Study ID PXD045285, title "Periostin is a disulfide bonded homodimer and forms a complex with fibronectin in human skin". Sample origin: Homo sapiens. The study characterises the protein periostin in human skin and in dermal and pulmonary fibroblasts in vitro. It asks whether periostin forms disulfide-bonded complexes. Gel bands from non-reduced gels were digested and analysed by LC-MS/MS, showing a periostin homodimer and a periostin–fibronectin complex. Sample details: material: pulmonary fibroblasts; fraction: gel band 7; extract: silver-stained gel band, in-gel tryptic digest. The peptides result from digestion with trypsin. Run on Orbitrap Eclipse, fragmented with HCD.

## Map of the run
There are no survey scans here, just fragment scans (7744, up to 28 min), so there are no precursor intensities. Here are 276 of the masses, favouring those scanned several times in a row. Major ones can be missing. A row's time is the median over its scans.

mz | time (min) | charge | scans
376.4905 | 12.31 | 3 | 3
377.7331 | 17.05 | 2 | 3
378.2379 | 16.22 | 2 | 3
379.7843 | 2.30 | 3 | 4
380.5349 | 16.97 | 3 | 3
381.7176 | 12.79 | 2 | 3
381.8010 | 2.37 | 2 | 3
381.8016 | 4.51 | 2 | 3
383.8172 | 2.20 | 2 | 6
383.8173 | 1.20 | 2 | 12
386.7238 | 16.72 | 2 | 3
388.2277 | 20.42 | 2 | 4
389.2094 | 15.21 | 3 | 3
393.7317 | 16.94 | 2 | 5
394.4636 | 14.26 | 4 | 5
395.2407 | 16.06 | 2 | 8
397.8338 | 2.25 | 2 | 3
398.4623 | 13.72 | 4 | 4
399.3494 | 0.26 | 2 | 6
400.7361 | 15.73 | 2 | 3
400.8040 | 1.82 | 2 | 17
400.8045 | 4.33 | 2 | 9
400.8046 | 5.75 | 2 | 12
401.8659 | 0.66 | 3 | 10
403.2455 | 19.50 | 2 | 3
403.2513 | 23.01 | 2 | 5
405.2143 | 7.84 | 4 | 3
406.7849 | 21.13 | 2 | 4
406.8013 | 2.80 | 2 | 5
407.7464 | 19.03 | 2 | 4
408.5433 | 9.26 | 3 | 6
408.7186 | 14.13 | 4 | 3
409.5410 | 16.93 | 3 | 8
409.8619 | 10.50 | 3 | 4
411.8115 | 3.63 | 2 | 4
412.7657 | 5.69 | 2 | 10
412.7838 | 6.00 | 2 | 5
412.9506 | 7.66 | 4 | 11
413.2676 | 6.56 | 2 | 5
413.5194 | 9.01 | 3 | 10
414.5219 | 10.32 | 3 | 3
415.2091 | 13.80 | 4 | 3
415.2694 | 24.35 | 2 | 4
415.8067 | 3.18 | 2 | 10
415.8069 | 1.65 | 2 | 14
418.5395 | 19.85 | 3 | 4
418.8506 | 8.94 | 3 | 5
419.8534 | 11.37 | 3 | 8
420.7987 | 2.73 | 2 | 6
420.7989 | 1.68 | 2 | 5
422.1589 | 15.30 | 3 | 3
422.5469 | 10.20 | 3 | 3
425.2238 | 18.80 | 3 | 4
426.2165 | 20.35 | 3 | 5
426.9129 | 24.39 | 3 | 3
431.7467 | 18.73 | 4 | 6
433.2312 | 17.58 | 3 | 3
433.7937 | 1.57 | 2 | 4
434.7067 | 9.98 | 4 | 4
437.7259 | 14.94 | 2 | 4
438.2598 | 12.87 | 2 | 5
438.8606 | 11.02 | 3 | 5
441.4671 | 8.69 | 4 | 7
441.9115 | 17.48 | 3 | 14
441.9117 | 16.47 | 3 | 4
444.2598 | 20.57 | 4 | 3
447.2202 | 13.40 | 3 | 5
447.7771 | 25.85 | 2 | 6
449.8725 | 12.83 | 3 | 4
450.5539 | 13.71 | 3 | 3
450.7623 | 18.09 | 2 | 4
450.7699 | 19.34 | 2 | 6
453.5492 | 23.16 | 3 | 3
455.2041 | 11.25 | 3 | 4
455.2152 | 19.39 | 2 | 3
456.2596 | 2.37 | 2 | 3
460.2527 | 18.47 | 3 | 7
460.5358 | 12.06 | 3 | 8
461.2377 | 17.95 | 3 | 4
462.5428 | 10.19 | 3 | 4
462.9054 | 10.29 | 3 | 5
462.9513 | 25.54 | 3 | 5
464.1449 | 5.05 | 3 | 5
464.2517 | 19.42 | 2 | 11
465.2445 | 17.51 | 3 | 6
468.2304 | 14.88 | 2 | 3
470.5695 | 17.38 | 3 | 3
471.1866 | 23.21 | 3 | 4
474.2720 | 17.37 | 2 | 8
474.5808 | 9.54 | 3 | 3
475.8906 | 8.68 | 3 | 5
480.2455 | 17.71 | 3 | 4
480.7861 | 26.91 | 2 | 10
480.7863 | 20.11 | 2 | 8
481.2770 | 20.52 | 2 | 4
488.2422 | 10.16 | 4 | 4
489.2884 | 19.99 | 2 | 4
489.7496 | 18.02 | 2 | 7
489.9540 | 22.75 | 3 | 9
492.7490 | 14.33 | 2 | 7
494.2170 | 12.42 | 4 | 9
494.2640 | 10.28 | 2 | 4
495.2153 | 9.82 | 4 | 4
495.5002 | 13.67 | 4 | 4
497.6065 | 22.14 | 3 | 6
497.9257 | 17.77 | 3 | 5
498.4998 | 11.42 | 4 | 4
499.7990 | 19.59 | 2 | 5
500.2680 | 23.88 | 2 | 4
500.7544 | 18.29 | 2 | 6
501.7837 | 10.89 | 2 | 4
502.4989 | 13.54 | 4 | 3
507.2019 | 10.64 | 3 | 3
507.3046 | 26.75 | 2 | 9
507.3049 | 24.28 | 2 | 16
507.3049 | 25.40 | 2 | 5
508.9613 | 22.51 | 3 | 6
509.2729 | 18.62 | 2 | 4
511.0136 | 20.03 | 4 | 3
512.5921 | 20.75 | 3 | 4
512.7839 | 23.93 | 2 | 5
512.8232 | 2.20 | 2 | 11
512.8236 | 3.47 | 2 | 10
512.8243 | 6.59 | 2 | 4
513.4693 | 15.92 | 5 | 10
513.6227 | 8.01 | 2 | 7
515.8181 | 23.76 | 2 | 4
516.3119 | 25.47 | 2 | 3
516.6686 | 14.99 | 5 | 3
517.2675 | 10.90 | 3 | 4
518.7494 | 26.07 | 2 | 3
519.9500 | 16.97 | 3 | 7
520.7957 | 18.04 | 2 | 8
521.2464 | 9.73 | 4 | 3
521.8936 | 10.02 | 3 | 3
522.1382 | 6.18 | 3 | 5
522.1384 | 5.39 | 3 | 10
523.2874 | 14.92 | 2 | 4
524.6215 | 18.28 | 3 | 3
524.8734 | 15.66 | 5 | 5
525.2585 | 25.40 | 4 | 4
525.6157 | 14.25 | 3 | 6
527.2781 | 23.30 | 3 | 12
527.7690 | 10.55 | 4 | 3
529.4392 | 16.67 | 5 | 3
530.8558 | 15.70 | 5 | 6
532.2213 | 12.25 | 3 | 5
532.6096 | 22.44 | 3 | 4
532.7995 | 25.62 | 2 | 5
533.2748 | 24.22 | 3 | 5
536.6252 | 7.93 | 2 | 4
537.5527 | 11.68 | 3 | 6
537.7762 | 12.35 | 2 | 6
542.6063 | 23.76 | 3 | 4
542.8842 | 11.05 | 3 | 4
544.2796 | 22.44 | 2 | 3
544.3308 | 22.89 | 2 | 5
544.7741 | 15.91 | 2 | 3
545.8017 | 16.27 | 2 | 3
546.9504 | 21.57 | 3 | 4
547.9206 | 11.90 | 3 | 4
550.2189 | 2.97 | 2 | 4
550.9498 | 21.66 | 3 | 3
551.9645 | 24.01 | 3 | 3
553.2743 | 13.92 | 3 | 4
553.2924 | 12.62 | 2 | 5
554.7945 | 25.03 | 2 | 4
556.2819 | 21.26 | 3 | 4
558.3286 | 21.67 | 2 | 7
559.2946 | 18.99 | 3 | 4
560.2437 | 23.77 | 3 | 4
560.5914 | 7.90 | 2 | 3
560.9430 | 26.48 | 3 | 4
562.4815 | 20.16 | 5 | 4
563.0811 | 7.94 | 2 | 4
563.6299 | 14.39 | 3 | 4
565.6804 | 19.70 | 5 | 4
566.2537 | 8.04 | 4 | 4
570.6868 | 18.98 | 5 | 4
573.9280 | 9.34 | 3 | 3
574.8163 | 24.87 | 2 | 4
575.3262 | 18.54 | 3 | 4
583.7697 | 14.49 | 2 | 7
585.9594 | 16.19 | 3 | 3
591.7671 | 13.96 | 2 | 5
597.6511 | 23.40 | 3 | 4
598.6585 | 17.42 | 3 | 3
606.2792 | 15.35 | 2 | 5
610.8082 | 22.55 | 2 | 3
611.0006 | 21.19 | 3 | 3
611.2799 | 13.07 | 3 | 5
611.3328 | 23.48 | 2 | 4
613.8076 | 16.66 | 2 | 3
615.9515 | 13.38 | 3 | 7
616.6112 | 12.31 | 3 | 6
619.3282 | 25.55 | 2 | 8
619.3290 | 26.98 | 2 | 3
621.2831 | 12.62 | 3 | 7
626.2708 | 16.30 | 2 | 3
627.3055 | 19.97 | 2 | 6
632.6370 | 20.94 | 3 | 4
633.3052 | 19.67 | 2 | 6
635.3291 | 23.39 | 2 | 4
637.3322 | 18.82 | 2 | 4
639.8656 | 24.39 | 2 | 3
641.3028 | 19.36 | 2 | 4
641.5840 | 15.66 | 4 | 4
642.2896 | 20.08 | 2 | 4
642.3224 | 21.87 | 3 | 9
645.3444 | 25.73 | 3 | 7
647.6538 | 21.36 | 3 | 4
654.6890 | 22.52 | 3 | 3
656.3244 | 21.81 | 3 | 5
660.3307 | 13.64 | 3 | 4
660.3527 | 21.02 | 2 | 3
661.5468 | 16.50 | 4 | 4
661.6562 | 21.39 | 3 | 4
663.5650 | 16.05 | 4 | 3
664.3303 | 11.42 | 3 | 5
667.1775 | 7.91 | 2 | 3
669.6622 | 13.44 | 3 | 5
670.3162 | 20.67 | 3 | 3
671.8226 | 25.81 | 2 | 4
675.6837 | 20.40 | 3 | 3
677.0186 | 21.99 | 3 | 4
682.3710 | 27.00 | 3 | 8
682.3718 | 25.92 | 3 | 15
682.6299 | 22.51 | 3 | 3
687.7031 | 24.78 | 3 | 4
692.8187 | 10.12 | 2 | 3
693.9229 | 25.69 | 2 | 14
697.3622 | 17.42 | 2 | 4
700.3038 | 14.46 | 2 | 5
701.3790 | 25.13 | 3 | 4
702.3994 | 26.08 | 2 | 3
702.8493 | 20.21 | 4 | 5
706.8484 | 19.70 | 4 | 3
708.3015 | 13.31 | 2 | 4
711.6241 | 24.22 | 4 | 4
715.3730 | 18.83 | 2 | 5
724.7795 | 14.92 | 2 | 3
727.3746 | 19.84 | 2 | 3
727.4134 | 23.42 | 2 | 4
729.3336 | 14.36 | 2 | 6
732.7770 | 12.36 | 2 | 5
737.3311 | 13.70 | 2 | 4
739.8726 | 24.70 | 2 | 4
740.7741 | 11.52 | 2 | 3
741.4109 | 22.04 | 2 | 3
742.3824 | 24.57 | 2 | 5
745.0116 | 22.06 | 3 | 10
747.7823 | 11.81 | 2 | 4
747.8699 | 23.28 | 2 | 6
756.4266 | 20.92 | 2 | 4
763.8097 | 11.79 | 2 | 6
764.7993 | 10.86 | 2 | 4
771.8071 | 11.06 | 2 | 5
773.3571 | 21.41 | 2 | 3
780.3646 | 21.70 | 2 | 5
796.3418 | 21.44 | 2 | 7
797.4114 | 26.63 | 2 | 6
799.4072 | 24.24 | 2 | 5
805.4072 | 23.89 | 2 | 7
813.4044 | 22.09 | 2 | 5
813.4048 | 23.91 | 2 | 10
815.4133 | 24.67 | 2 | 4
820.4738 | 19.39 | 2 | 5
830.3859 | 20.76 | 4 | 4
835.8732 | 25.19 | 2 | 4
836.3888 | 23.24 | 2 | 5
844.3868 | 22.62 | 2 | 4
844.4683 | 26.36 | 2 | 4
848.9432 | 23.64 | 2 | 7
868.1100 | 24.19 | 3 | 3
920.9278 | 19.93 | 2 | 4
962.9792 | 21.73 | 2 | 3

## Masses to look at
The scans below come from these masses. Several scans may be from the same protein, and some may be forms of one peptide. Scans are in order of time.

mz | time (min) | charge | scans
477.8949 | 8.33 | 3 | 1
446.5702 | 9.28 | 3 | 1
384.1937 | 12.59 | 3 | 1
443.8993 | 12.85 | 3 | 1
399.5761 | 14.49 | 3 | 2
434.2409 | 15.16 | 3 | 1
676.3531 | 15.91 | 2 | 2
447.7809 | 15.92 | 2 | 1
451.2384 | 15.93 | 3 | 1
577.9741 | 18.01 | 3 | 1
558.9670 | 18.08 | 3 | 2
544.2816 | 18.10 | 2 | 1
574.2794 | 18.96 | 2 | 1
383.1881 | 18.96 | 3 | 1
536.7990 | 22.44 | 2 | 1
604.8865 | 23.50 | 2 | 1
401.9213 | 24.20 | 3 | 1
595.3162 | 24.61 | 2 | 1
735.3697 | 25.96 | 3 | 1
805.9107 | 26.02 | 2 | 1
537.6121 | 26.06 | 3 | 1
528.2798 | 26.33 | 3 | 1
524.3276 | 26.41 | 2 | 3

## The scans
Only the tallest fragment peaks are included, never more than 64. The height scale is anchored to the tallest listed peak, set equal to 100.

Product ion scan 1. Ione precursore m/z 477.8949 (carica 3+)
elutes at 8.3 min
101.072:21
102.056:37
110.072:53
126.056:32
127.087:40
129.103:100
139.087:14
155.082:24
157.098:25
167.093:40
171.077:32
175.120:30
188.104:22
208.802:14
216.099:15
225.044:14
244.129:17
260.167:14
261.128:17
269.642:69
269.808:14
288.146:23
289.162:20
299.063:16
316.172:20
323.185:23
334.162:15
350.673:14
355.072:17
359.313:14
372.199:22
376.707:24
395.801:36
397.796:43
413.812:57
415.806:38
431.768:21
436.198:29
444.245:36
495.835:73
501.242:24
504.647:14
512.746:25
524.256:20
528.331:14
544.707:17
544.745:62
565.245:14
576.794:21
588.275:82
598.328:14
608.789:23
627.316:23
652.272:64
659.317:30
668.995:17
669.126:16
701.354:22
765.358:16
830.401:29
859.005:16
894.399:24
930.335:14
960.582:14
Peaks accounted for:
y1 +R: 175.12
y2 +N: 289.16
y3 +M[Oxidation]: 436.20
y4 +E: 565.25
y5 +S: 652.27
y6 +I: 765.36
y7 +E: 894.40
y8²⁺ +H[Carbamidomethyl]: 544.75
y9²⁺ +K: 608.79
y10²⁺ +T: 659.32
b2 +NT: 216.10
b4²⁺ +KH[Carbamidomethyl]: 269.64
b5²⁺ +E: 334.16
y3-CH4SO: 372.20
y4-CH4SO: 501.24
y5-CH4SO: 588.28
y7-CH4SO: 830.40
y8-CH4SO²⁺: 512.75
y9-CH4SO²⁺: 576.79
y10-CH4SO²⁺: 627.32
b4-NH3²⁺: 261.13
a2: 188.10
Imm-E: 102.06
Imm-H: 110.07
Call: NTKH[Carbamidomethyl]EISEM[Oxidation]NR
Certainty: good

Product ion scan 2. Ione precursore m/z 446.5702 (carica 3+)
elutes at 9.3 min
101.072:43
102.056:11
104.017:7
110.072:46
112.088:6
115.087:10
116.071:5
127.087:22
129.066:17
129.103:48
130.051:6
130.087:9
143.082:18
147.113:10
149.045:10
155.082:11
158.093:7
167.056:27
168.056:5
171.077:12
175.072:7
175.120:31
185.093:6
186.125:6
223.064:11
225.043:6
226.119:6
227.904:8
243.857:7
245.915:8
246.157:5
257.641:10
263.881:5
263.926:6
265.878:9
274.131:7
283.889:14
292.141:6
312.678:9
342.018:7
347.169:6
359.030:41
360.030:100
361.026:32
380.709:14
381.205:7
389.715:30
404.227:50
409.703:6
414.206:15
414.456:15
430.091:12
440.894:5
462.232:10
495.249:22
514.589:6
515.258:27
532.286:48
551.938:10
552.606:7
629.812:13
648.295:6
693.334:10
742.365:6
Peaks accounted for:
y1 +R: 175.12
y2 +A: 246.16
y4 +GT: 404.23
y5 +Q: 532.29
b2 +GP: 155.08
b3 +H: 292.14
b7: 693.33
b7²⁺: 347.17
y1-NH3: 158.09
y5-NH3: 515.26
y5-H2O²⁺: 257.64
b3-H2O: 274.13
a2: 127.09
parent-NH3³⁺: 440.89
Imm-Q: 101.07
Imm-H: 110.07
Imm-R-NH3: 112.09
Call: GPHKADSIQGTAR
Certainty: firm

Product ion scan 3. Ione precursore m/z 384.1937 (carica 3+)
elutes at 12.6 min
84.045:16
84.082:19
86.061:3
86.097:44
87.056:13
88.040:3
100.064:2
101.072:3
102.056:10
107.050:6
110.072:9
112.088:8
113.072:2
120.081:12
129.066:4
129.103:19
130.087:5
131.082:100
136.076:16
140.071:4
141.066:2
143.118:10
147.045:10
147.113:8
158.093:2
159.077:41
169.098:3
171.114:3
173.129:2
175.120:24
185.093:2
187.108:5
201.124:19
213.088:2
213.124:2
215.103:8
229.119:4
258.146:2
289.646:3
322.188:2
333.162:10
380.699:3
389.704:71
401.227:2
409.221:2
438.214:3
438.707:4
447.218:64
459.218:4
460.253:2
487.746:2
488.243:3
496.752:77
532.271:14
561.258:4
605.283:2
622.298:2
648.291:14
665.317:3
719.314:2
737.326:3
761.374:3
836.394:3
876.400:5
Peaks accounted for:
y1 +R: 175.12
y4²⁺ +C[Carbamidomethyl]SR: 289.65
y5 +S: 665.32
y5²⁺: 333.16
y6²⁺ +L: 389.70
y7²⁺ +D: 447.22
y8²⁺ +V: 496.75
y9²⁺ +A: 532.27
b2 +SA: 159.08
b3 +V: 258.15
y1-NH3: 158.09
y3-NH3: 401.23
y4-NH3: 561.26
y5-NH3: 648.29
y6-NH3: 761.37
y6-H2O²⁺: 380.70
y7-NH3: 876.40
y7-H2O²⁺: 438.21
y7-NH3²⁺: 438.71
y8-H2O²⁺: 487.75
y8-NH3²⁺: 488.24
b2-H2O: 141.07
a2: 131.08
internal AV-CO: 143.12
internal AV: 171.11
internal LS-CO: 173.13
internal VD-CO: 187.11
internal LS: 201.12
internal VD: 215.10
internal DL: 229.12
Imm-L/I: 86.10
Imm-D: 88.04
Imm-R-NH3: 112.09
Call: SAVDLSC[Carbamidomethyl]SRR
Certainty: firm

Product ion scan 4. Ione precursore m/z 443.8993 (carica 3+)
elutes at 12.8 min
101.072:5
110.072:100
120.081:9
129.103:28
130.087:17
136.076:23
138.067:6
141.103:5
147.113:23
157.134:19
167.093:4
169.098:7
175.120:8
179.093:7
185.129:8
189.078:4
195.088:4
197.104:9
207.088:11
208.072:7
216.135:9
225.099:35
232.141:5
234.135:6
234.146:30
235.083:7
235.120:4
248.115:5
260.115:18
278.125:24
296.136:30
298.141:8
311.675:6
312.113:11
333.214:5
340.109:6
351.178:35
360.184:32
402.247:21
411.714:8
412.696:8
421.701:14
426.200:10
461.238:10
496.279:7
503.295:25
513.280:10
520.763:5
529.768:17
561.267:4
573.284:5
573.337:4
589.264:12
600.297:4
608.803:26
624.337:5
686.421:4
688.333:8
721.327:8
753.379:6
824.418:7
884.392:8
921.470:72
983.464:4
Peaks accounted for:
y1 +K: 147.11
y2 +S: 234.15
y3 +V: 333.21
y4 +Y: 496.28
y5 +Q: 624.34
y6 +E: 753.38
y7 +A: 824.42
y8 +P: 921.47
y8²⁺: 461.24
y9²⁺ +H: 529.77
y10²⁺ +S: 573.28
y11²⁺ +A: 608.80
b2 +IA: 185.13
y1-H2O: 129.10
y1-NH3: 130.09
y2-H2O: 216.14
y9-H2O²⁺: 520.76
a2: 157.13
internal PA-CO: 141.10
internal PA: 169.10
internal SH-CO: 197.10
internal SH-H2O: 207.09
internal SH: 225.10
internal HP: 235.12
internal ASH-H2O: 278.13
internal ASH: 296.14
internal PAE: 298.14
internal PAEQ: 426.20
internal PAEQY: 589.26
internal PAEQYV: 688.33
Imm-Q: 101.07
Imm-H: 110.07
Imm-Y: 136.08
Call: IASHPAEQYVSK
Certainty: firm

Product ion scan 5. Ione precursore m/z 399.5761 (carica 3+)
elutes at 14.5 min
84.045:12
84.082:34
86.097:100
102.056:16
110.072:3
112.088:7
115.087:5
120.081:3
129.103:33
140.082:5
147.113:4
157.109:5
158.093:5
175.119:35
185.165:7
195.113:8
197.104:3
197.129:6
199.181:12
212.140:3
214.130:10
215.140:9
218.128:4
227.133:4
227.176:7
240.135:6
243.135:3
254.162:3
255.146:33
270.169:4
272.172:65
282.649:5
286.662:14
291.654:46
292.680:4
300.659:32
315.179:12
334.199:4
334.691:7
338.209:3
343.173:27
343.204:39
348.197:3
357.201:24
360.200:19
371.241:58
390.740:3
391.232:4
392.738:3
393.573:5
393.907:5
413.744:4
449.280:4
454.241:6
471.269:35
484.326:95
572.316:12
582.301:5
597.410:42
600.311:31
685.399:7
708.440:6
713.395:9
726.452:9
Peaks accounted for:
y1 +R: 175.12
y2 +P: 272.17
y3 +V: 371.24
y4 +L: 484.33
y5 +L: 597.41
y6 +E: 726.45
b2 +RG: 214.13
b3 +E: 343.17
b4 +K: 471.27
b5 +E: 600.31
b5²⁺: 300.66
b6 +L: 713.40
b6²⁺: 357.20
b7²⁺ +L: 413.74
y1-H2O: 157.11
y1-NH3: 158.09
y2-H2O: 254.16
y2-NH3: 255.15
y6-H2O: 708.44
b2-NH3: 197.10
b4-NH3: 454.24
b4-H2O²⁺: 227.13
b5-H2O: 582.30
b5-H2O²⁺: 291.65
b6-H2O²⁺: 348.20
a3: 315.18
a5: 572.32
a6: 685.40
parent-H2O³⁺: 393.57
internal VP: 197.13
internal LL-CO: 199.18
internal EL-CO: 215.14
internal LL: 227.18
internal EL: 243.14
Imm-E-H2O: 84.05
Imm-K-NH3: 84.08
Imm-L/I: 86.10
Imm-E: 102.06
Imm-R-NH3: 112.09
parent-H2O³⁺ 13C: 393.91
Call: RGEKELLVPR
Certainty: firm

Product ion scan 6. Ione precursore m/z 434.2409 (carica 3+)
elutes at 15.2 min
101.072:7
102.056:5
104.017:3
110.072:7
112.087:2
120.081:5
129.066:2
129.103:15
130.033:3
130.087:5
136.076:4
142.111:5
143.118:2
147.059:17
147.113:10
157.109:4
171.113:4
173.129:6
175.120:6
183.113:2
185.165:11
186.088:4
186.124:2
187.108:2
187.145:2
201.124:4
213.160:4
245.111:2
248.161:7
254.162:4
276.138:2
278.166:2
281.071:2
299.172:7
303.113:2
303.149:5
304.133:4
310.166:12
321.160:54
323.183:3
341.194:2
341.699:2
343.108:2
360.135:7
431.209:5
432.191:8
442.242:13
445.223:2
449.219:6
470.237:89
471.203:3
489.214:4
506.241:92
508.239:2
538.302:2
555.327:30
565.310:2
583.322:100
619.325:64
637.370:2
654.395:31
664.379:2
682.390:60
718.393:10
Peaks accounted for:
y1 +K: 147.11
y2 +C[Propionamide]: 321.16
y3 +Q: 449.22
y4 +G: 506.24
y5 +I: 619.33
y5²⁺: 310.17
y6 +V: 718.39
b2 +RP: 254.16
b3 +S: 341.19
b4 +E: 470.24
b5 +I: 583.32
b6 +V: 682.39
b6²⁺: 341.70
y1-H2O: 129.10
y1-NH3: 130.09
y2-H2O: 303.15
y2-NH3: 304.13
y3-H2O: 431.21
y3-NH3: 432.19
y4-NH3: 489.21
y4-NH3²⁺: 245.11
b3-H2O: 323.18
b5-H2O: 565.31
b6-H2O: 664.38
a4: 442.24
a5: 555.33
a6: 654.40
internal IG-CO: 143.12
internal IG: 171.11
internal IV-CO: 185.17
internal GQ: 186.09
internal IV: 213.16
internal IGQ: 299.17
internal QC[Propionamide]: 303.11
internal GQC[Propionamide]: 360.14
Imm-Q: 101.07
Imm-E: 102.06
Imm-R-NH3: 112.09
Call: RPSEIVIGQC[Propionamide]K
Certainty: good

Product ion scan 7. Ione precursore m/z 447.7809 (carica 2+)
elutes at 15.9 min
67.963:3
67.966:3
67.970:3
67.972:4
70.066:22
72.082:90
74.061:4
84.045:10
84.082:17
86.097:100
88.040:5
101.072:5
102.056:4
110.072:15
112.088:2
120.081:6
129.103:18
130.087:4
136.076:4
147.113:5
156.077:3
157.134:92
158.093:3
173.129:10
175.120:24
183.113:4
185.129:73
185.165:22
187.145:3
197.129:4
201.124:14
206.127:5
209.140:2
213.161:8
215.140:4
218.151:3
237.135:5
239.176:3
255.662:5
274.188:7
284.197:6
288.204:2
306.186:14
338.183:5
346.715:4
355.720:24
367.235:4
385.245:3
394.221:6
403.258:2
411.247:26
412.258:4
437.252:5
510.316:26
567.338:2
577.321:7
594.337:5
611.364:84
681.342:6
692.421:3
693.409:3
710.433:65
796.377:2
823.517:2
Peaks accounted for:
y1 +R: 175.12
y2 +V: 274.19
y3 +H: 411.25
y4 +V: 510.32
y4²⁺: 255.66
y5 +T: 611.36
y5²⁺: 306.19
y6 +V: 710.43
y6²⁺: 355.72
y7 +L: 823.52
y7²⁺: 412.26
b2 +AL: 185.13
b3 +V: 284.20
b4 +T: 385.25
y1-NH3: 158.09
y3-NH3: 394.22
y5-NH3: 594.34
y6-H2O: 692.42
y6-NH3: 693.41
y6-H2O²⁺: 346.72
y7-H2O²⁺: 403.26
b4-H2O: 367.24
a2: 157.13
internal VT-CO: 173.13
internal VT-H2O: 183.11
internal LV-CO: 185.17
internal VT: 201.12
internal VH-CO: 209.14
internal LV: 213.16
internal VH: 237.14
internal TVH: 338.18
internal VTVH: 437.25
Imm-V: 72.08
Imm-T: 74.06
Imm-L/I: 86.10
Imm-H: 110.07
Imm-R-NH3: 112.09
Call: ALVTVHVR
Certainty: firm

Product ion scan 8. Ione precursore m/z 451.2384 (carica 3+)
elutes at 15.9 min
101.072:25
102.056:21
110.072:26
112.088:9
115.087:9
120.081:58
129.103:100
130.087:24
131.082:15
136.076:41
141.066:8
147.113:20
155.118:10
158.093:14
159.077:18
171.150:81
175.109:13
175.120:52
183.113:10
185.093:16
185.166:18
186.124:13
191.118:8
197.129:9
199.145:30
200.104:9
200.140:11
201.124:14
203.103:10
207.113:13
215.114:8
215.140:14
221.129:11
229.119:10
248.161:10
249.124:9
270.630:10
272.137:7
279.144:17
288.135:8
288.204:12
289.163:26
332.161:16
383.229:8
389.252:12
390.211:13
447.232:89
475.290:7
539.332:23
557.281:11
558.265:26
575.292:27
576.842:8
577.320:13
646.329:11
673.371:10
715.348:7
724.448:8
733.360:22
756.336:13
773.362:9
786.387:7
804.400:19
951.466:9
Peaks accounted for:
y1 +R: 175.12
y3 +GG: 289.16
y4 +T: 390.21
y5 +G: 447.23
y6 +Q: 575.29
y7 +A: 646.33
y8 +S: 733.36
y9 +A: 804.40
y10 +F: 951.47
b2 +VV: 199.15
y1-NH3: 158.09
y2-NH3: 215.11
y3-NH3: 272.14
y6-H2O: 557.28
y6-NH3: 558.27
y6-H2O²⁺: 279.14
y8-H2O: 715.35
y9-H2O: 786.39
b4-H2O: 383.23
a2: 171.15
internal AS-CO: 131.08
internal AS-H2O: 141.07
internal AS: 159.08
internal TT-CO: 175.11
internal VT-H2O: 183.11
internal TT-H2O: 185.09
internal AQ: 200.10
internal VT: 201.12
internal TT: 203.10
internal TF-CO: 221.13
internal TF: 249.12
Imm-Q: 101.07
Imm-R-NH3: 112.09
Imm-F: 120.08
Call: VVTTFASAQGTGGR
Certainty: firm

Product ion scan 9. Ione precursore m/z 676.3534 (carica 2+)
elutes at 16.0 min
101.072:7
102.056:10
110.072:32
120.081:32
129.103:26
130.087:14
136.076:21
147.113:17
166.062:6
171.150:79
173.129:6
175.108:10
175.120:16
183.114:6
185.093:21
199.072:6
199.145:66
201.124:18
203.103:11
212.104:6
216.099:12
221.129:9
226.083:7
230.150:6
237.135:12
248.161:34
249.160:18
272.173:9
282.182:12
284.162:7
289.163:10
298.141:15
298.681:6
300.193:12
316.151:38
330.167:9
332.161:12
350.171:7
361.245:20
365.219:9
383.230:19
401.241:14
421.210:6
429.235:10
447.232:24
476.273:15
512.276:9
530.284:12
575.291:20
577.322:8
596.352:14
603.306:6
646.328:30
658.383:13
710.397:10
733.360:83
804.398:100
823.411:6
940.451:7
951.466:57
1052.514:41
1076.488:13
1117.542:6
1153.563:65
The same neutral mass as scan 8, in a different charge state and at about the same time. The peaks in common include scan 8's y1, y3, y5, y6, y7, y8, y9 and y10.
Peaks accounted for:
y1 +R: 175.12
y3 +GG: 289.16
y5 +GT: 447.23
y6 +Q: 575.29
y7 +A: 646.33
y8 +S: 733.36
y9 +A: 804.40
y10 +F: 951.47
y11 +T: 1052.51
y12 +T: 1153.56
b2 +VV: 199.15
b3 +T: 300.19
b4 +T: 401.24
b3-H2O: 282.18
b4-H2O: 383.23
a2: 171.15
internal VT-CO: 173.13
internal TT-CO: 175.11
internal VT-H2O: 183.11
internal TT-H2O: 185.09
internal VT: 201.12
internal TT: 203.10
internal GTG: 216.10
internal TTF-H2O: 332.16
internal TTF: 350.17
internal TTFA: 421.21
Imm-Q: 101.07
Imm-F: 120.08
Call: VVTTFASAQGTGGR
Certainty: firm

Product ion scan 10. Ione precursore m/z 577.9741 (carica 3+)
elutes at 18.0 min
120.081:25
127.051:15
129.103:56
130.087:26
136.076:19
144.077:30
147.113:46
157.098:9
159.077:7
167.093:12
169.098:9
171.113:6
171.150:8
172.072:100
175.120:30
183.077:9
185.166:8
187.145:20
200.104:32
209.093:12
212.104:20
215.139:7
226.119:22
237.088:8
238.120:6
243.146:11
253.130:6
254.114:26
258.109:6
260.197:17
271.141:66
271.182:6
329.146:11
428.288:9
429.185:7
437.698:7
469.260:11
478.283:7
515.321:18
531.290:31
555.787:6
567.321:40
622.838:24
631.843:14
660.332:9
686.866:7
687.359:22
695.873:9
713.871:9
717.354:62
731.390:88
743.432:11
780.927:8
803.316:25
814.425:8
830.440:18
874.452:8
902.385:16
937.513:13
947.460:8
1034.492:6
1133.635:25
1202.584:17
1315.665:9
Peaks accounted for:
y1 +K: 147.11
y2 +I: 260.20
y4 +PA: 428.29
y5 +S: 515.32
y7 +LD: 743.43
y8 +H[Carbamidomethyl]: 937.51
y8²⁺: 469.26
y10 +PV: 1133.64
y10²⁺: 567.32
y11²⁺ +E: 631.84
y12²⁺ +Q: 695.87
y13²⁺ +A: 731.39
y14²⁺ +V: 780.93
b2 +NG: 172.07
b3 +V: 271.14
y1-H2O: 129.10
y1-NH3: 130.09
y11-H2O²⁺: 622.84
y12-H2O²⁺: 686.87
y12-NH3²⁺: 687.36
b3-H2O: 253.13
b3-NH3: 254.11
a2: 144.08
a3: 243.15
internal GV: 157.10
internal PA: 169.10
internal VA: 171.11
internal AQ: 200.10
internal QE: 258.11
internal AQE: 329.15
Call: NGVAQEPVH[Carbamidomethyl]LDSPAIK
Certainty: good

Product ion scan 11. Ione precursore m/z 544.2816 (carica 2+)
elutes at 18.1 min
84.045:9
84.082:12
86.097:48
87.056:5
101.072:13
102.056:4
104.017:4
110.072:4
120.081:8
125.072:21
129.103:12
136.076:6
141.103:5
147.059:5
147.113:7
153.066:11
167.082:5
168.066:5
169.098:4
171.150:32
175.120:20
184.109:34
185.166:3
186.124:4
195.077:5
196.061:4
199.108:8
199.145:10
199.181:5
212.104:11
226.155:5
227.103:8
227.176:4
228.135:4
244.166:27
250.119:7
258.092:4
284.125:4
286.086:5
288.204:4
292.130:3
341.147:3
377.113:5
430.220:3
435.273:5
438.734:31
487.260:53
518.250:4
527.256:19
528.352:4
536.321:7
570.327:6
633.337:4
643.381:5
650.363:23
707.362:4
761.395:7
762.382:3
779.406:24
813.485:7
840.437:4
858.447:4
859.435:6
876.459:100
Peaks accounted for:
y1 +R: 175.12
y2 +L: 288.20
y3 +F: 435.27
y4 +T: 536.32
y5 +N: 650.36
y6 +E: 779.41
y7 +P: 876.46
y7²⁺: 438.73
y8²⁺ +P: 487.26
b2 +NP: 212.10
y5-NH3: 633.34
y6-H2O: 761.40
y6-NH3: 762.38
y7-H2O: 858.45
y7-NH3: 859.44
y7-NH3²⁺: 430.22
b2-NH3: 195.08
b3-NH3: 292.13
a1: 87.06
a2: 184.11
internal PE-CO: 199.11
internal PE: 227.10
internal PEN: 341.15
Imm-E-H2O: 84.05
Imm-L/I: 86.10
Imm-E: 102.06
Imm-F: 120.08
Call: NPPENTFLR
Certainty: firm

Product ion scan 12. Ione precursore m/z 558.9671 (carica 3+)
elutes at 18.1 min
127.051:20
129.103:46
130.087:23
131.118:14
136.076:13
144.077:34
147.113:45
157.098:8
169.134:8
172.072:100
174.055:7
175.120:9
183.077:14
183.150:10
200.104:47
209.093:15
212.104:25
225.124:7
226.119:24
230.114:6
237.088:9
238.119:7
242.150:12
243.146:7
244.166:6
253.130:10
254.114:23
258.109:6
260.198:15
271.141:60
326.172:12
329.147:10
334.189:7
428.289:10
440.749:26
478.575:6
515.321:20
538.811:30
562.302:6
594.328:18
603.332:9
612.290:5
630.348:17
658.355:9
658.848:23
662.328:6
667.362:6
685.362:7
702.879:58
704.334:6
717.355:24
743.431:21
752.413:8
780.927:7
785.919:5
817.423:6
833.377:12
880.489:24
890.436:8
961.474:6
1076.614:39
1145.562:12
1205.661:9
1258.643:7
Compared with scan 10, this peptide measures about 57.02 Da lighter. The peaks in common include scan 10's b2, b3, y1, y2, y4, y5 and y7. Shifted by that mass, divided by the ion's charge: scan 10's y8 to 880.49, y8²⁺ to 440.75, y10 to 1076.61, y10²⁺ to 538.81, y11²⁺ to 603.33.
Peaks accounted for:
y1 +K: 147.11
y2 +I: 260.20
y4 +PA: 428.29
y5 +S: 515.32
y6 +D: 630.35
y7 +L: 743.43
y8 +H: 880.49
y8²⁺: 440.75
y10 +PV: 1076.61
y10²⁺: 538.81
y11 +E: 1205.66
y11²⁺: 603.33
y12²⁺ +Q: 667.36
y13²⁺ +A: 702.88
y14²⁺ +V: 752.41
y15²⁺ +G: 780.93
b2 +NG: 172.07
b3 +V: 271.14
y1-H2O: 129.10
y1-NH3: 130.09
y11-H2O²⁺: 594.33
y12-H2O²⁺: 658.36
y12-NH3²⁺: 658.85
b3-H2O: 253.13
b3-NH3: 254.11
a2: 144.08
a3: 243.15
internal GV: 157.10
internal AQ: 200.10
internal QE-CO: 230.11
internal QE: 258.11
internal EPV: 326.17
internal AQE: 329.15
internal PVH: 334.19
internal PVHLD: 562.30
Call: NGVAQEPVHLDSPAIK
Certainty: firm

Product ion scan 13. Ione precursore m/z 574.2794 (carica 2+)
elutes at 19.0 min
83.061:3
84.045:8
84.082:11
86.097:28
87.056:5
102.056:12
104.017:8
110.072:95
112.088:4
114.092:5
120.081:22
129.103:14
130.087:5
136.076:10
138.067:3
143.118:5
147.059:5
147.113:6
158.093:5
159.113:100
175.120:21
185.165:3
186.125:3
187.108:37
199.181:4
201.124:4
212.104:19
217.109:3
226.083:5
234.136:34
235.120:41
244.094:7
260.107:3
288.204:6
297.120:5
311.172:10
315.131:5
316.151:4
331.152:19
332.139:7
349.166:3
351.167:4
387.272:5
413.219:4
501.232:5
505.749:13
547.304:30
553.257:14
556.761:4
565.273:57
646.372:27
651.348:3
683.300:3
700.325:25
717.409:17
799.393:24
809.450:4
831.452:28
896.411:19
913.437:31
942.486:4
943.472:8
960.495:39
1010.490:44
Peaks accounted for:
y1 +R: 175.12
y4 +GFC[Propionamide]: 553.26
y5 +F: 700.33
y7 +NV: 913.44
y8 +P: 1010.49
y8²⁺: 505.75
b2 +HP: 235.12
b3 +N: 349.17
b7: 799.39
y1-NH3: 158.09
y5-NH3: 683.30
y7-NH3: 896.41
b2-H2O: 217.11
b3-H2O: 331.15
b3-NH3: 332.14
parent-H2O²⁺: 565.27
internal PN: 212.10
internal PNV: 311.17
Imm-N: 87.06
Imm-H: 110.07
Imm-R-NH3: 112.09
Imm-F: 120.08
Call: HPNVFGFC[Propionamide]R
Certainty: fair

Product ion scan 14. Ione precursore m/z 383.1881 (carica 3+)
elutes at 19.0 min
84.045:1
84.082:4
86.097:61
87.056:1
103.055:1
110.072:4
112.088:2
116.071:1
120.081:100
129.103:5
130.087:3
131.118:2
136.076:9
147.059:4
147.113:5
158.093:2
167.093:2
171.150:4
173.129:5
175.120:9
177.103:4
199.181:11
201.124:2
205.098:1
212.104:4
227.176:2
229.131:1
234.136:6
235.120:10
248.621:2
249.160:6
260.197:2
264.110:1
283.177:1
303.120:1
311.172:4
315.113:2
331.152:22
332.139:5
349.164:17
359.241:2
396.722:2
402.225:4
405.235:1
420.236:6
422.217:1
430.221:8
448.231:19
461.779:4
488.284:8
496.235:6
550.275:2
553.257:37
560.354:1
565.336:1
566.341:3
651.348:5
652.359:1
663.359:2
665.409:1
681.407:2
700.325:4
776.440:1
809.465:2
Peaks accounted for:
y1 +R: 175.12
y3 +FC[Propionamide]: 496.24
y3²⁺: 248.62
y4 +G: 553.26
y5 +F: 700.33
b2 +HP: 235.12
b3 +N: 349.16
b4 +V: 448.23
y1-NH3: 158.09
b3-H2O: 331.15
b3-NH3: 332.14
b4-H2O: 430.22
a4: 420.24
internal FG-CO: 177.10
internal FG: 205.10
internal PN: 212.10
internal PNV: 311.17
Imm-N: 87.06
Imm-H: 110.07
Imm-R-NH3: 112.09
Imm-F: 120.08
Call: HPNVFGFC[Propionamide]R
Certainty: fair

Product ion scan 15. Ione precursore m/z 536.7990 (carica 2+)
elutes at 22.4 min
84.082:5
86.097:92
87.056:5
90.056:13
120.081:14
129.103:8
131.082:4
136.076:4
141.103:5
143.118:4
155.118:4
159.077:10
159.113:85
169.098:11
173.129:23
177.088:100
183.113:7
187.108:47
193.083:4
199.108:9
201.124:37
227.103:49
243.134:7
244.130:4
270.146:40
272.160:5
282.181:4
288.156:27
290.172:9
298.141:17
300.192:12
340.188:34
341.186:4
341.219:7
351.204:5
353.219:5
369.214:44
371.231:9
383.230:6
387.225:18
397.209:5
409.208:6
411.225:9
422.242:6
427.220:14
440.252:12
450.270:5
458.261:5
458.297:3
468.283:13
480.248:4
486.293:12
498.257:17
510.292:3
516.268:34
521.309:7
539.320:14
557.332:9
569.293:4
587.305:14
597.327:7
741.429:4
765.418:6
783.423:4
Peaks accounted for:
y1 +A: 90.06
y2 +S: 177.09
y3 +L: 290.17
y5 +PE: 516.27
y6 +A: 587.31
b2 +SV: 187.11
b3 +T: 288.16
b4 +V: 387.23
b5 +V: 486.29
b6 +A: 557.33
b8 +PE: 783.42
y2-H2O: 159.08
y3-H2O: 272.16
y5-H2O: 498.26
y6-H2O: 569.29
b2-H2O: 169.10
b3-H2O: 270.15
b4-H2O: 369.21
b5-H2O: 468.28
b6-H2O: 539.32
b8-H2O: 765.42
a2: 159.11
a5: 458.30
internal VT-CO: 173.13
internal VT-H2O: 183.11
internal PE-CO: 199.11
internal VT: 201.12
internal PE: 227.10
internal EL: 243.13
internal VTV-H2O: 282.18
internal APE: 298.14
internal VTV: 300.19
internal PEL: 340.19
internal TVVA: 371.23
internal VAPE: 397.21
internal APEL: 411.23
internal PELS: 427.22
Imm-L/I: 86.10
Call: SVTVVAPELSA
Certainty: firm

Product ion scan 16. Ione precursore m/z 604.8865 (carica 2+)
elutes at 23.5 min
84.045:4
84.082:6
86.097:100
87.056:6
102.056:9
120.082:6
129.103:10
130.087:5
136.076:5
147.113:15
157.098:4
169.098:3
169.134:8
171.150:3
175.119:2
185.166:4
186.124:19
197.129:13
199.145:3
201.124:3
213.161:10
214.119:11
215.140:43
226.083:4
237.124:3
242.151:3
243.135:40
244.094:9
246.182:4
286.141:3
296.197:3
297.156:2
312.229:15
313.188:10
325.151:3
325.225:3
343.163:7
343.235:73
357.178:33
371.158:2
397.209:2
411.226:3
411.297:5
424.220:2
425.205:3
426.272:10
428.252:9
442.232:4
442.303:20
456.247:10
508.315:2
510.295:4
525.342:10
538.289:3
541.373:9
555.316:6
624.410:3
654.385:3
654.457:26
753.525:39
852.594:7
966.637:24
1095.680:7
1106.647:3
Peaks accounted for:
y1 +K: 147.11
y2 +V: 246.18
y3 +P: 343.24
y4 +V: 442.30
y5 +V: 541.37
y6 +L: 654.46
y7 +V: 753.53
y8 +V: 852.59
y9 +N: 966.64
y10 +E: 1095.68
b2 +IE: 243.14
b3 +N: 357.18
b4 +V: 456.25
b5 +V: 555.32
y1-H2O: 129.10
y1-NH3: 130.09
y3-H2O: 325.23
b5-NH3: 538.29
a2: 215.14
a4: 428.25
internal VP-CO: 169.13
internal VV-CO: 171.15
internal VL-CO: 185.17
internal NV-CO: 186.12
internal VP: 197.13
internal VV: 199.15
internal VL: 213.16
internal NV: 214.12
internal EN-H2O: 226.08
internal EN: 244.09
internal VVP: 296.20
internal VVL: 312.23
internal NVV: 313.19
internal ENV-H2O: 325.15
internal ENV: 343.16
internal VVLV: 411.30
internal NVVL: 426.27
internal ENVV: 442.23
Imm-E-H2O: 84.05
Imm-K-NH3: 84.08
Imm-L/I: 86.10
Imm-N: 87.06
Imm-E: 102.06
Call: IENVVLVVPVK
Certainty: firm

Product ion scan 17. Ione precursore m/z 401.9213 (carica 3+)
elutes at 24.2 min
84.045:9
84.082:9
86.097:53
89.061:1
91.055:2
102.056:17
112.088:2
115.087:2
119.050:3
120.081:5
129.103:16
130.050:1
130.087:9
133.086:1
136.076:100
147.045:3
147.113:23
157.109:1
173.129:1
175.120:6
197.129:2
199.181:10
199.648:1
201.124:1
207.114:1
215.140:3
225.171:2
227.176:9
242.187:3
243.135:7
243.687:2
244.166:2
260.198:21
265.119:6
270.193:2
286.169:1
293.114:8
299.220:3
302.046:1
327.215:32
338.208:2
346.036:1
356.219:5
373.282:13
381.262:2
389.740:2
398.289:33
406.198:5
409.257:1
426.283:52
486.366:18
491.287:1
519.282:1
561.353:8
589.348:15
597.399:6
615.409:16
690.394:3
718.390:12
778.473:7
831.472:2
Peaks accounted for:
y1 +K: 147.11
y2 +L: 260.20
y3 +L: 373.28
y4 +L: 486.37
y4²⁺: 243.69
y5 +E: 615.41
y6 +Y: 778.47
y6²⁺: 389.74
b2 +RL: 270.19
b3 +G: 327.22
b4 +V: 426.28
b5 +Y: 589.35
b6 +E: 718.39
b7 +L: 831.47
y1-H2O: 129.10
y1-NH3: 130.09
y2-H2O: 242.19
y5-H2O: 597.40
b4-NH3: 409.26
b5-H2O²⁺: 286.17
a3: 299.22
a4: 398.29
a5: 561.35
a6: 690.39
internal LL-CO: 199.18
internal EL-CO: 215.14
internal LL: 227.18
internal EL: 243.14
internal YE-CO: 265.12
internal YE: 293.11
internal ELL-H2O: 338.21
internal ELL: 356.22
internal YEL: 406.20
internal YELL: 519.28
Imm-E-H2O: 84.05
Imm-K-NH3: 84.08
Imm-L/I: 86.10
Imm-E: 102.06
Imm-R-NH3: 112.09
Imm-Y: 136.08
Call: RLGVYELLLK
Certainty: firm

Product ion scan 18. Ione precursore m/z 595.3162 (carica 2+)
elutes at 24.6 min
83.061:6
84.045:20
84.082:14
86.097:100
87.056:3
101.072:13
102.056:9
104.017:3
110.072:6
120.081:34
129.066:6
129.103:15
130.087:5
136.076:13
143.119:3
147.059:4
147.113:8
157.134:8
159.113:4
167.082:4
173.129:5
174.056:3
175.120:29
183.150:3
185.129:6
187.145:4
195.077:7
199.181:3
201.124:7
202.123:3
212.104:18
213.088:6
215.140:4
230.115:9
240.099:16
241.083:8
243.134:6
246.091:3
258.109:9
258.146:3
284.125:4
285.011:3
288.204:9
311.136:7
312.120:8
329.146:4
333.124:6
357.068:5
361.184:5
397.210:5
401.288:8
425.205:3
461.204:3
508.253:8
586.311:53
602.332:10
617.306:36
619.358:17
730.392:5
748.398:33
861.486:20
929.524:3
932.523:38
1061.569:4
Peaks accounted for:
y1 +R: 175.12
y2 +I: 288.20
y3 +L: 401.29
y4 +W[Dioxidation]: 619.36
y5 +E: 748.40
y6 +L: 861.49
y7 +A: 932.52
y8 +E: 1061.57
b2 +QE: 258.11
b3 +A: 329.15
y4-NH3: 602.33
y5-H2O: 730.39
b2-H2O: 240.10
b2-NH3: 241.08
b3-H2O: 311.14
b3-NH3: 312.12
b4-NH3: 425.21
a1: 101.07
a2: 230.12
parent-H2O²⁺: 586.31
internal AL-CO: 157.13
internal AL: 185.13
internal LE-CO: 215.14
internal LE: 243.13
internal LEW[Dioxidation]: 461.20
Imm-E-H2O: 84.05
Imm-L/I: 86.10
Imm-E: 102.06
Call: QEALEW[Dioxidation]LIR
Certainty: good

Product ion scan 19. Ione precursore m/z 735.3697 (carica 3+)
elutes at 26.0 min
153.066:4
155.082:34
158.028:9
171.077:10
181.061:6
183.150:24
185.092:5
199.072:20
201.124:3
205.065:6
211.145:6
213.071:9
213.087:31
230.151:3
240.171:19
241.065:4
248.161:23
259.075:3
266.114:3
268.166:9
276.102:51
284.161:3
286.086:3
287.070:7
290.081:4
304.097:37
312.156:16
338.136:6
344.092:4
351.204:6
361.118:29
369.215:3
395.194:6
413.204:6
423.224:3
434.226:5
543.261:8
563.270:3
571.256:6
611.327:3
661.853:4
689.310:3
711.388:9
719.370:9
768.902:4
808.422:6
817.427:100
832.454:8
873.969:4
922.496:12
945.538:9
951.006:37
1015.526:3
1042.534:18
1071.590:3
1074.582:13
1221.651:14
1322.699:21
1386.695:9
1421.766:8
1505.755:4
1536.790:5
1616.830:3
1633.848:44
Peaks accounted for:
y2 +TK: 248.16
y4 +GE: 434.23
y5 +E: 563.27
y6 +R: 719.37
y7 +L: 832.45
y8 +L: 945.54
y9 +E: 1074.58
y10 +F: 1221.65
y10²⁺: 611.33
y11 +T: 1322.70
y11²⁺: 661.85
y12 +V: 1421.77
y12²⁺: 711.39
y13 +D: 1536.79
y13²⁺: 768.90
y14 +P: 1633.85
y14²⁺: 817.43
y15²⁺ +I: 873.97
y16²⁺ +P: 922.50
y17²⁺ +G: 951.01
y18²⁺ +E: 1015.53
b2 +C[Propionamide]E: 304.10
b3 +G: 361.12
b5 +PI: 571.26
y2-H2O: 230.15
y14-NH3: 1616.83
y14-H2O²⁺: 808.42
b2-H2O: 286.09
a2: 276.10
a5: 543.26
internal GP: 155.08
internal PI-CO: 183.15
internal PD-CO: 185.09
internal VT: 201.12
internal PI: 211.15
internal PD: 213.09
internal GPI: 268.17
internal PDV: 312.16
internal PDVT: 413.20
internal PIPD: 423.22
Call: C[Propionamide]EGPIPDVTFELLREGETK
Certainty: good

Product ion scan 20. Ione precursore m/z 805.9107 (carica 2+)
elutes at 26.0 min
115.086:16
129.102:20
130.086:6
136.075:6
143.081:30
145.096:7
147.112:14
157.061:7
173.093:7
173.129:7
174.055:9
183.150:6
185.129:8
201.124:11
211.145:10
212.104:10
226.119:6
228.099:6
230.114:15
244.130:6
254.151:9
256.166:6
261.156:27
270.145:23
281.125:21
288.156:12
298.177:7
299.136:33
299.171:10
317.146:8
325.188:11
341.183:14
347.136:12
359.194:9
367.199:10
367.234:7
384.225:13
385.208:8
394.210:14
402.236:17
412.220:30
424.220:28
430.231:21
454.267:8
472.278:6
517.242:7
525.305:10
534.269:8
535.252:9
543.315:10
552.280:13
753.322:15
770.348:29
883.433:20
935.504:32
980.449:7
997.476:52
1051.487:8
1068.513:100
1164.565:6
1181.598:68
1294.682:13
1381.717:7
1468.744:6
Peaks accounted for:
y1 +K: 147.11
y2 +N: 261.16
y3 +Y: 424.22
y4 +Q: 552.28
y5 +W[Dioxidation]: 770.35
y6 +L: 883.43
y7 +N: 997.48
y8 +A: 1068.51
y9 +L: 1181.60
y10 +L: 1294.68
y11 +S: 1381.72
y12 +S: 1468.74
b2 +AA: 143.08
b3 +S: 230.11
b4 +S: 317.15
b5 +L: 430.23
b6 +L: 543.32
y1-H2O: 129.10
y1-NH3: 130.09
y2-NH3: 244.13
y4-H2O: 534.27
y4-NH3: 535.25
y5-NH3: 753.32
y7-NH3: 980.45
y8-NH3: 1051.49
y9-NH3: 1164.57
b3-H2O: 212.10
b4-H2O: 299.14
b5-H2O: 412.22
b6-H2O: 525.31
a2: 115.09
a5: 402.24
internal SL-CO: 173.13
internal LA: 185.13
internal SL: 201.12
internal SSL-H2O: 270.15
internal SSL: 288.16
internal LAN: 299.17
internal W[Dioxidation]Q: 347.14
internal ASSL: 359.19
internal ANLW[Dioxidation]: 517.24
Imm-Y: 136.08
Call: AASSLLANLW[Dioxidation]QYNK
Certainty: good

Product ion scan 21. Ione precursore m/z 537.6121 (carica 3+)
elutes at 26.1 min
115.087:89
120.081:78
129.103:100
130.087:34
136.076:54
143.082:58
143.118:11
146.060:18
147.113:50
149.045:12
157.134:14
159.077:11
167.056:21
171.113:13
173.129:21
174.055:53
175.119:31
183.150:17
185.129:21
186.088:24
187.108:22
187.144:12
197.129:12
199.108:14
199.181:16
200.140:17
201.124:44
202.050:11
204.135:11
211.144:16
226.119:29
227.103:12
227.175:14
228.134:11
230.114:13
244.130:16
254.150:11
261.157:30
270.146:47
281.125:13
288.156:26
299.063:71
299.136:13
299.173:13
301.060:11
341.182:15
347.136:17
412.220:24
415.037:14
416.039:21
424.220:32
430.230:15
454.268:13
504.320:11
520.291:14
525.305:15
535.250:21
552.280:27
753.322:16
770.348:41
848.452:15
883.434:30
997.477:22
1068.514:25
The same neutral mass as scan 20, in a different charge state and at about the same time. Shared peaks include that scan's y1, y2, y3, y4, y5, y6, y7 and y8.
Peaks accounted for:
y1 +K: 147.11
y2 +N: 261.16
y3 +Y: 424.22
y4 +Q: 552.28
y5 +W[Dioxidation]: 770.35
y6 +L: 883.43
y7 +N: 997.48
y8 +A: 1068.51
b2 +AA: 143.08
b3 +S: 230.11
b5 +SL: 430.23
y1-H2O: 129.10
y1-NH3: 130.09
y2-NH3: 244.13
y4-NH3: 535.25
y5-NH3: 753.32
b4-H2O: 299.14
b5-H2O: 412.22
b6-H2O: 525.31
a2: 115.09
internal SSL-H2O: 270.15
internal SSL: 288.16
internal LAN: 299.17
Imm-Y: 136.08
Call: AASSLLANLW[Dioxidation]QYNK
Certainty: good

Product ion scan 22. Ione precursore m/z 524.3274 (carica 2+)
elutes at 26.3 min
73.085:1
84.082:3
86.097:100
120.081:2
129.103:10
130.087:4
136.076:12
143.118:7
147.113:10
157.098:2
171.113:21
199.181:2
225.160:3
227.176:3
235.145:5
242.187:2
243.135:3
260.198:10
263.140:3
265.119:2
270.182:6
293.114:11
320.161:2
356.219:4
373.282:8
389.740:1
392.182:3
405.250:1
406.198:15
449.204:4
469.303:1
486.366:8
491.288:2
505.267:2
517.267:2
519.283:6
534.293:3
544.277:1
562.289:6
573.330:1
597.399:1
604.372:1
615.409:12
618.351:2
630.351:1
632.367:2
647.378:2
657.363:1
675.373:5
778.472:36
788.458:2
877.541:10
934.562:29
Compared with scan 17, this peptide measures about 156.10 Da lighter. Recurring here: that scan's y1, y2, y3, y4, y5, y6 and y6²⁺. Moved by the same mass: scan 17's b3 to 171.11 (b2 here), b4 to 270.18 (b3 here), b6 to 562.29 (b5 here), b7 to 675.37 (b6 here).
Peaks accounted for:
y1 +K: 147.11
y2 +L: 260.20
y3 +L: 373.28
y4 +L: 486.37
y5 +E: 615.41
y6 +Y: 778.47
y6²⁺: 389.74
y7 +V: 877.54
y8 +G: 934.56
b2 +LG: 171.11
b3 +V: 270.18
b5 +YE: 562.29
b6 +L: 675.37
b7 +L: 788.46
y1-H2O: 129.10
y1-NH3: 130.09
y5-H2O: 597.40
b5-H2O: 544.28
b6-H2O: 657.36
a2: 143.12
a3: 242.19
a5: 534.29
a6: 647.38
internal GV: 157.10
internal LL-CO: 199.18
internal LL: 227.18
internal VY-CO: 235.15
internal EL: 243.14
internal VY: 263.14
internal YE-CO: 265.12
internal YE: 293.11
internal GVY: 320.16
internal ELL: 356.22
internal VYE: 392.18
internal YEL: 406.20
internal GVYE: 449.20
internal ELLL: 469.30
internal VYEL: 505.27
internal YELL: 519.28
Imm-K-NH3: 84.08
Imm-L/I: 86.10
Imm-Y: 136.08
Call: LGVYELLLK
Certainty: firm

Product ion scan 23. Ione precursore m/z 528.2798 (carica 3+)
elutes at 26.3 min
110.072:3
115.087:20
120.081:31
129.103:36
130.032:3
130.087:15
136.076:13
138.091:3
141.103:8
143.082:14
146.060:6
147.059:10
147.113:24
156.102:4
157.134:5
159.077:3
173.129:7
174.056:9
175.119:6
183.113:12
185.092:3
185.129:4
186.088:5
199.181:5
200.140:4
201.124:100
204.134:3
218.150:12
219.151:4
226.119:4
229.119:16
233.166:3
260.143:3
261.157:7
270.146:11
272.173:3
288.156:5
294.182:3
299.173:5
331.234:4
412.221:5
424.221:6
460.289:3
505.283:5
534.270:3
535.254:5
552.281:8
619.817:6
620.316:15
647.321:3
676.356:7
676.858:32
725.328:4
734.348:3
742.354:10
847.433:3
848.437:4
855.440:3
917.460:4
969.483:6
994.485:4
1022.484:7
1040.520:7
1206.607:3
Relative to scan 20, the neutral mass is about 27.99 Da lighter. Recurring here: that scan's b2, y1, y2, y3 and y4. Moved by the same mass: that scan's y5 to 742.35, y6 to 855.44, y7 to 969.48, y8 to 1040.52.
Peaks accounted for:
y1 +K: 147.11
y2 +N: 261.16
y3 +Y: 424.22
y4 +Q: 552.28
y5 +W[Trp->Kynurenin]: 742.35
y6 +L: 855.44
y7 +N: 969.48
y8 +A: 1040.52
b2 +AA: 143.08
y1-H2O: 129.10
y1-NH3: 130.09
y4-H2O: 534.27
y4-NH3: 535.25
y5-NH3: 725.33
b5-H2O: 412.22
a2: 115.09
internal SSL-H2O: 270.15
internal SSL: 288.16
internal LAN: 299.17
Imm-Y: 136.08
Call: AASSLLANLW[Trp->Kynurenin]QYNK
Certainty: good

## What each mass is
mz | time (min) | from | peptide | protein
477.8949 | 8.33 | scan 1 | NTKH[Carbamidomethyl]EISEM[Oxidation]NR | KRT5 (or a close relative), a contaminant
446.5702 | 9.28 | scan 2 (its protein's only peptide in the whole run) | GPHKADSIQGTAR | TNXB (or a close relative) (rests on one peptide)
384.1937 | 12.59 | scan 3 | SAVDLSC[Carbamidomethyl]SRR | PKP3
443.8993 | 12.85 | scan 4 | IASHPAEQYVSK | COL6A6
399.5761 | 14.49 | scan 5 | RGEKELLVPR | A1BG
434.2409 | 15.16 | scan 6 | RPSEIVIGQC[Propionamide]K | HRG
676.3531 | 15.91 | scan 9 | VVTTFASAQGTGGR | EPB42
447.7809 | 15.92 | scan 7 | ALVTVHVR | DSC3, a contaminant
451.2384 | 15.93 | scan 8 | VVTTFASAQGTGGR | EPB42
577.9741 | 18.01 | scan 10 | NGVAQEPVH[Carbamidomethyl]LDSPAIK | A1BG
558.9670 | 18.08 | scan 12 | NGVAQEPVHLDSPAIK | A1BG
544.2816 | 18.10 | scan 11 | NPPENTFLR | EPB42
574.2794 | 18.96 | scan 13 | HPNVFGFC[Propionamide]R (uncertain) | HRG, if the peptide is right
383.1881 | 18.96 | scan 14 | HPNVFGFC[Propionamide]R (uncertain) | HRG, if the peptide is right
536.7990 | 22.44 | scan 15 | SVTVVAPELSA | EPB42
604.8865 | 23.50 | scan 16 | IENVVLVVPVK | XPNPEP1
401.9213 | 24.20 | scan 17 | RLGVYELLLK | ITIH4
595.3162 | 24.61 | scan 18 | QEALEW[Dioxidation]LIR | XPNPEP1
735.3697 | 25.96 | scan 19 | C[Propionamide]EGPIPDVTFELLREGETK | A1BG
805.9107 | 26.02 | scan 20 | AASSLLANLW[Dioxidation]QYNK | PKP3
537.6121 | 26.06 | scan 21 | AASSLLANLW[Dioxidation]QYNK | PKP3
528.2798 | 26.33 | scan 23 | AASSLLANLW[Trp->Kynurenin]QYNK | PKP3
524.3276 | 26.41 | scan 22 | LGVYELLLK | ITIH4

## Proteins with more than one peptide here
- Scans 3, 20, 21 and 23: 2 peptides of Plakophilin-3 (PKP3, Q9Y446). These scans cover residues 123-132 and 766-779 of its 797 residues.
- Scans 5, 10, 12 and 19: 3 peptides of Alpha-1B-glycoprotein (A1BG, P04217). These scans cover residues 63-78, 245-254 and 423-441 of its 495 residues.
- Scans 8, 9, 11 and 15: 3 peptides of Protein 4.2 (EPB42, P16452). These scans cover residues 288-301, 555-563 and 681-691 of its 691 residues.
- Scans 16 and 18: 2 peptides of Xaa-Pro aminopeptidase 1 (XPNPEP1, Q9NQW7). These scans cover residues 536-546 and 606-614 of its 623 residues.
- Scans 17 and 22: 2 peptides of Inter-alpha-trypsin inhibitor heavy chain H4 (ITIH4, Q14624). These scans cover residues 153-162 of its 930 residues.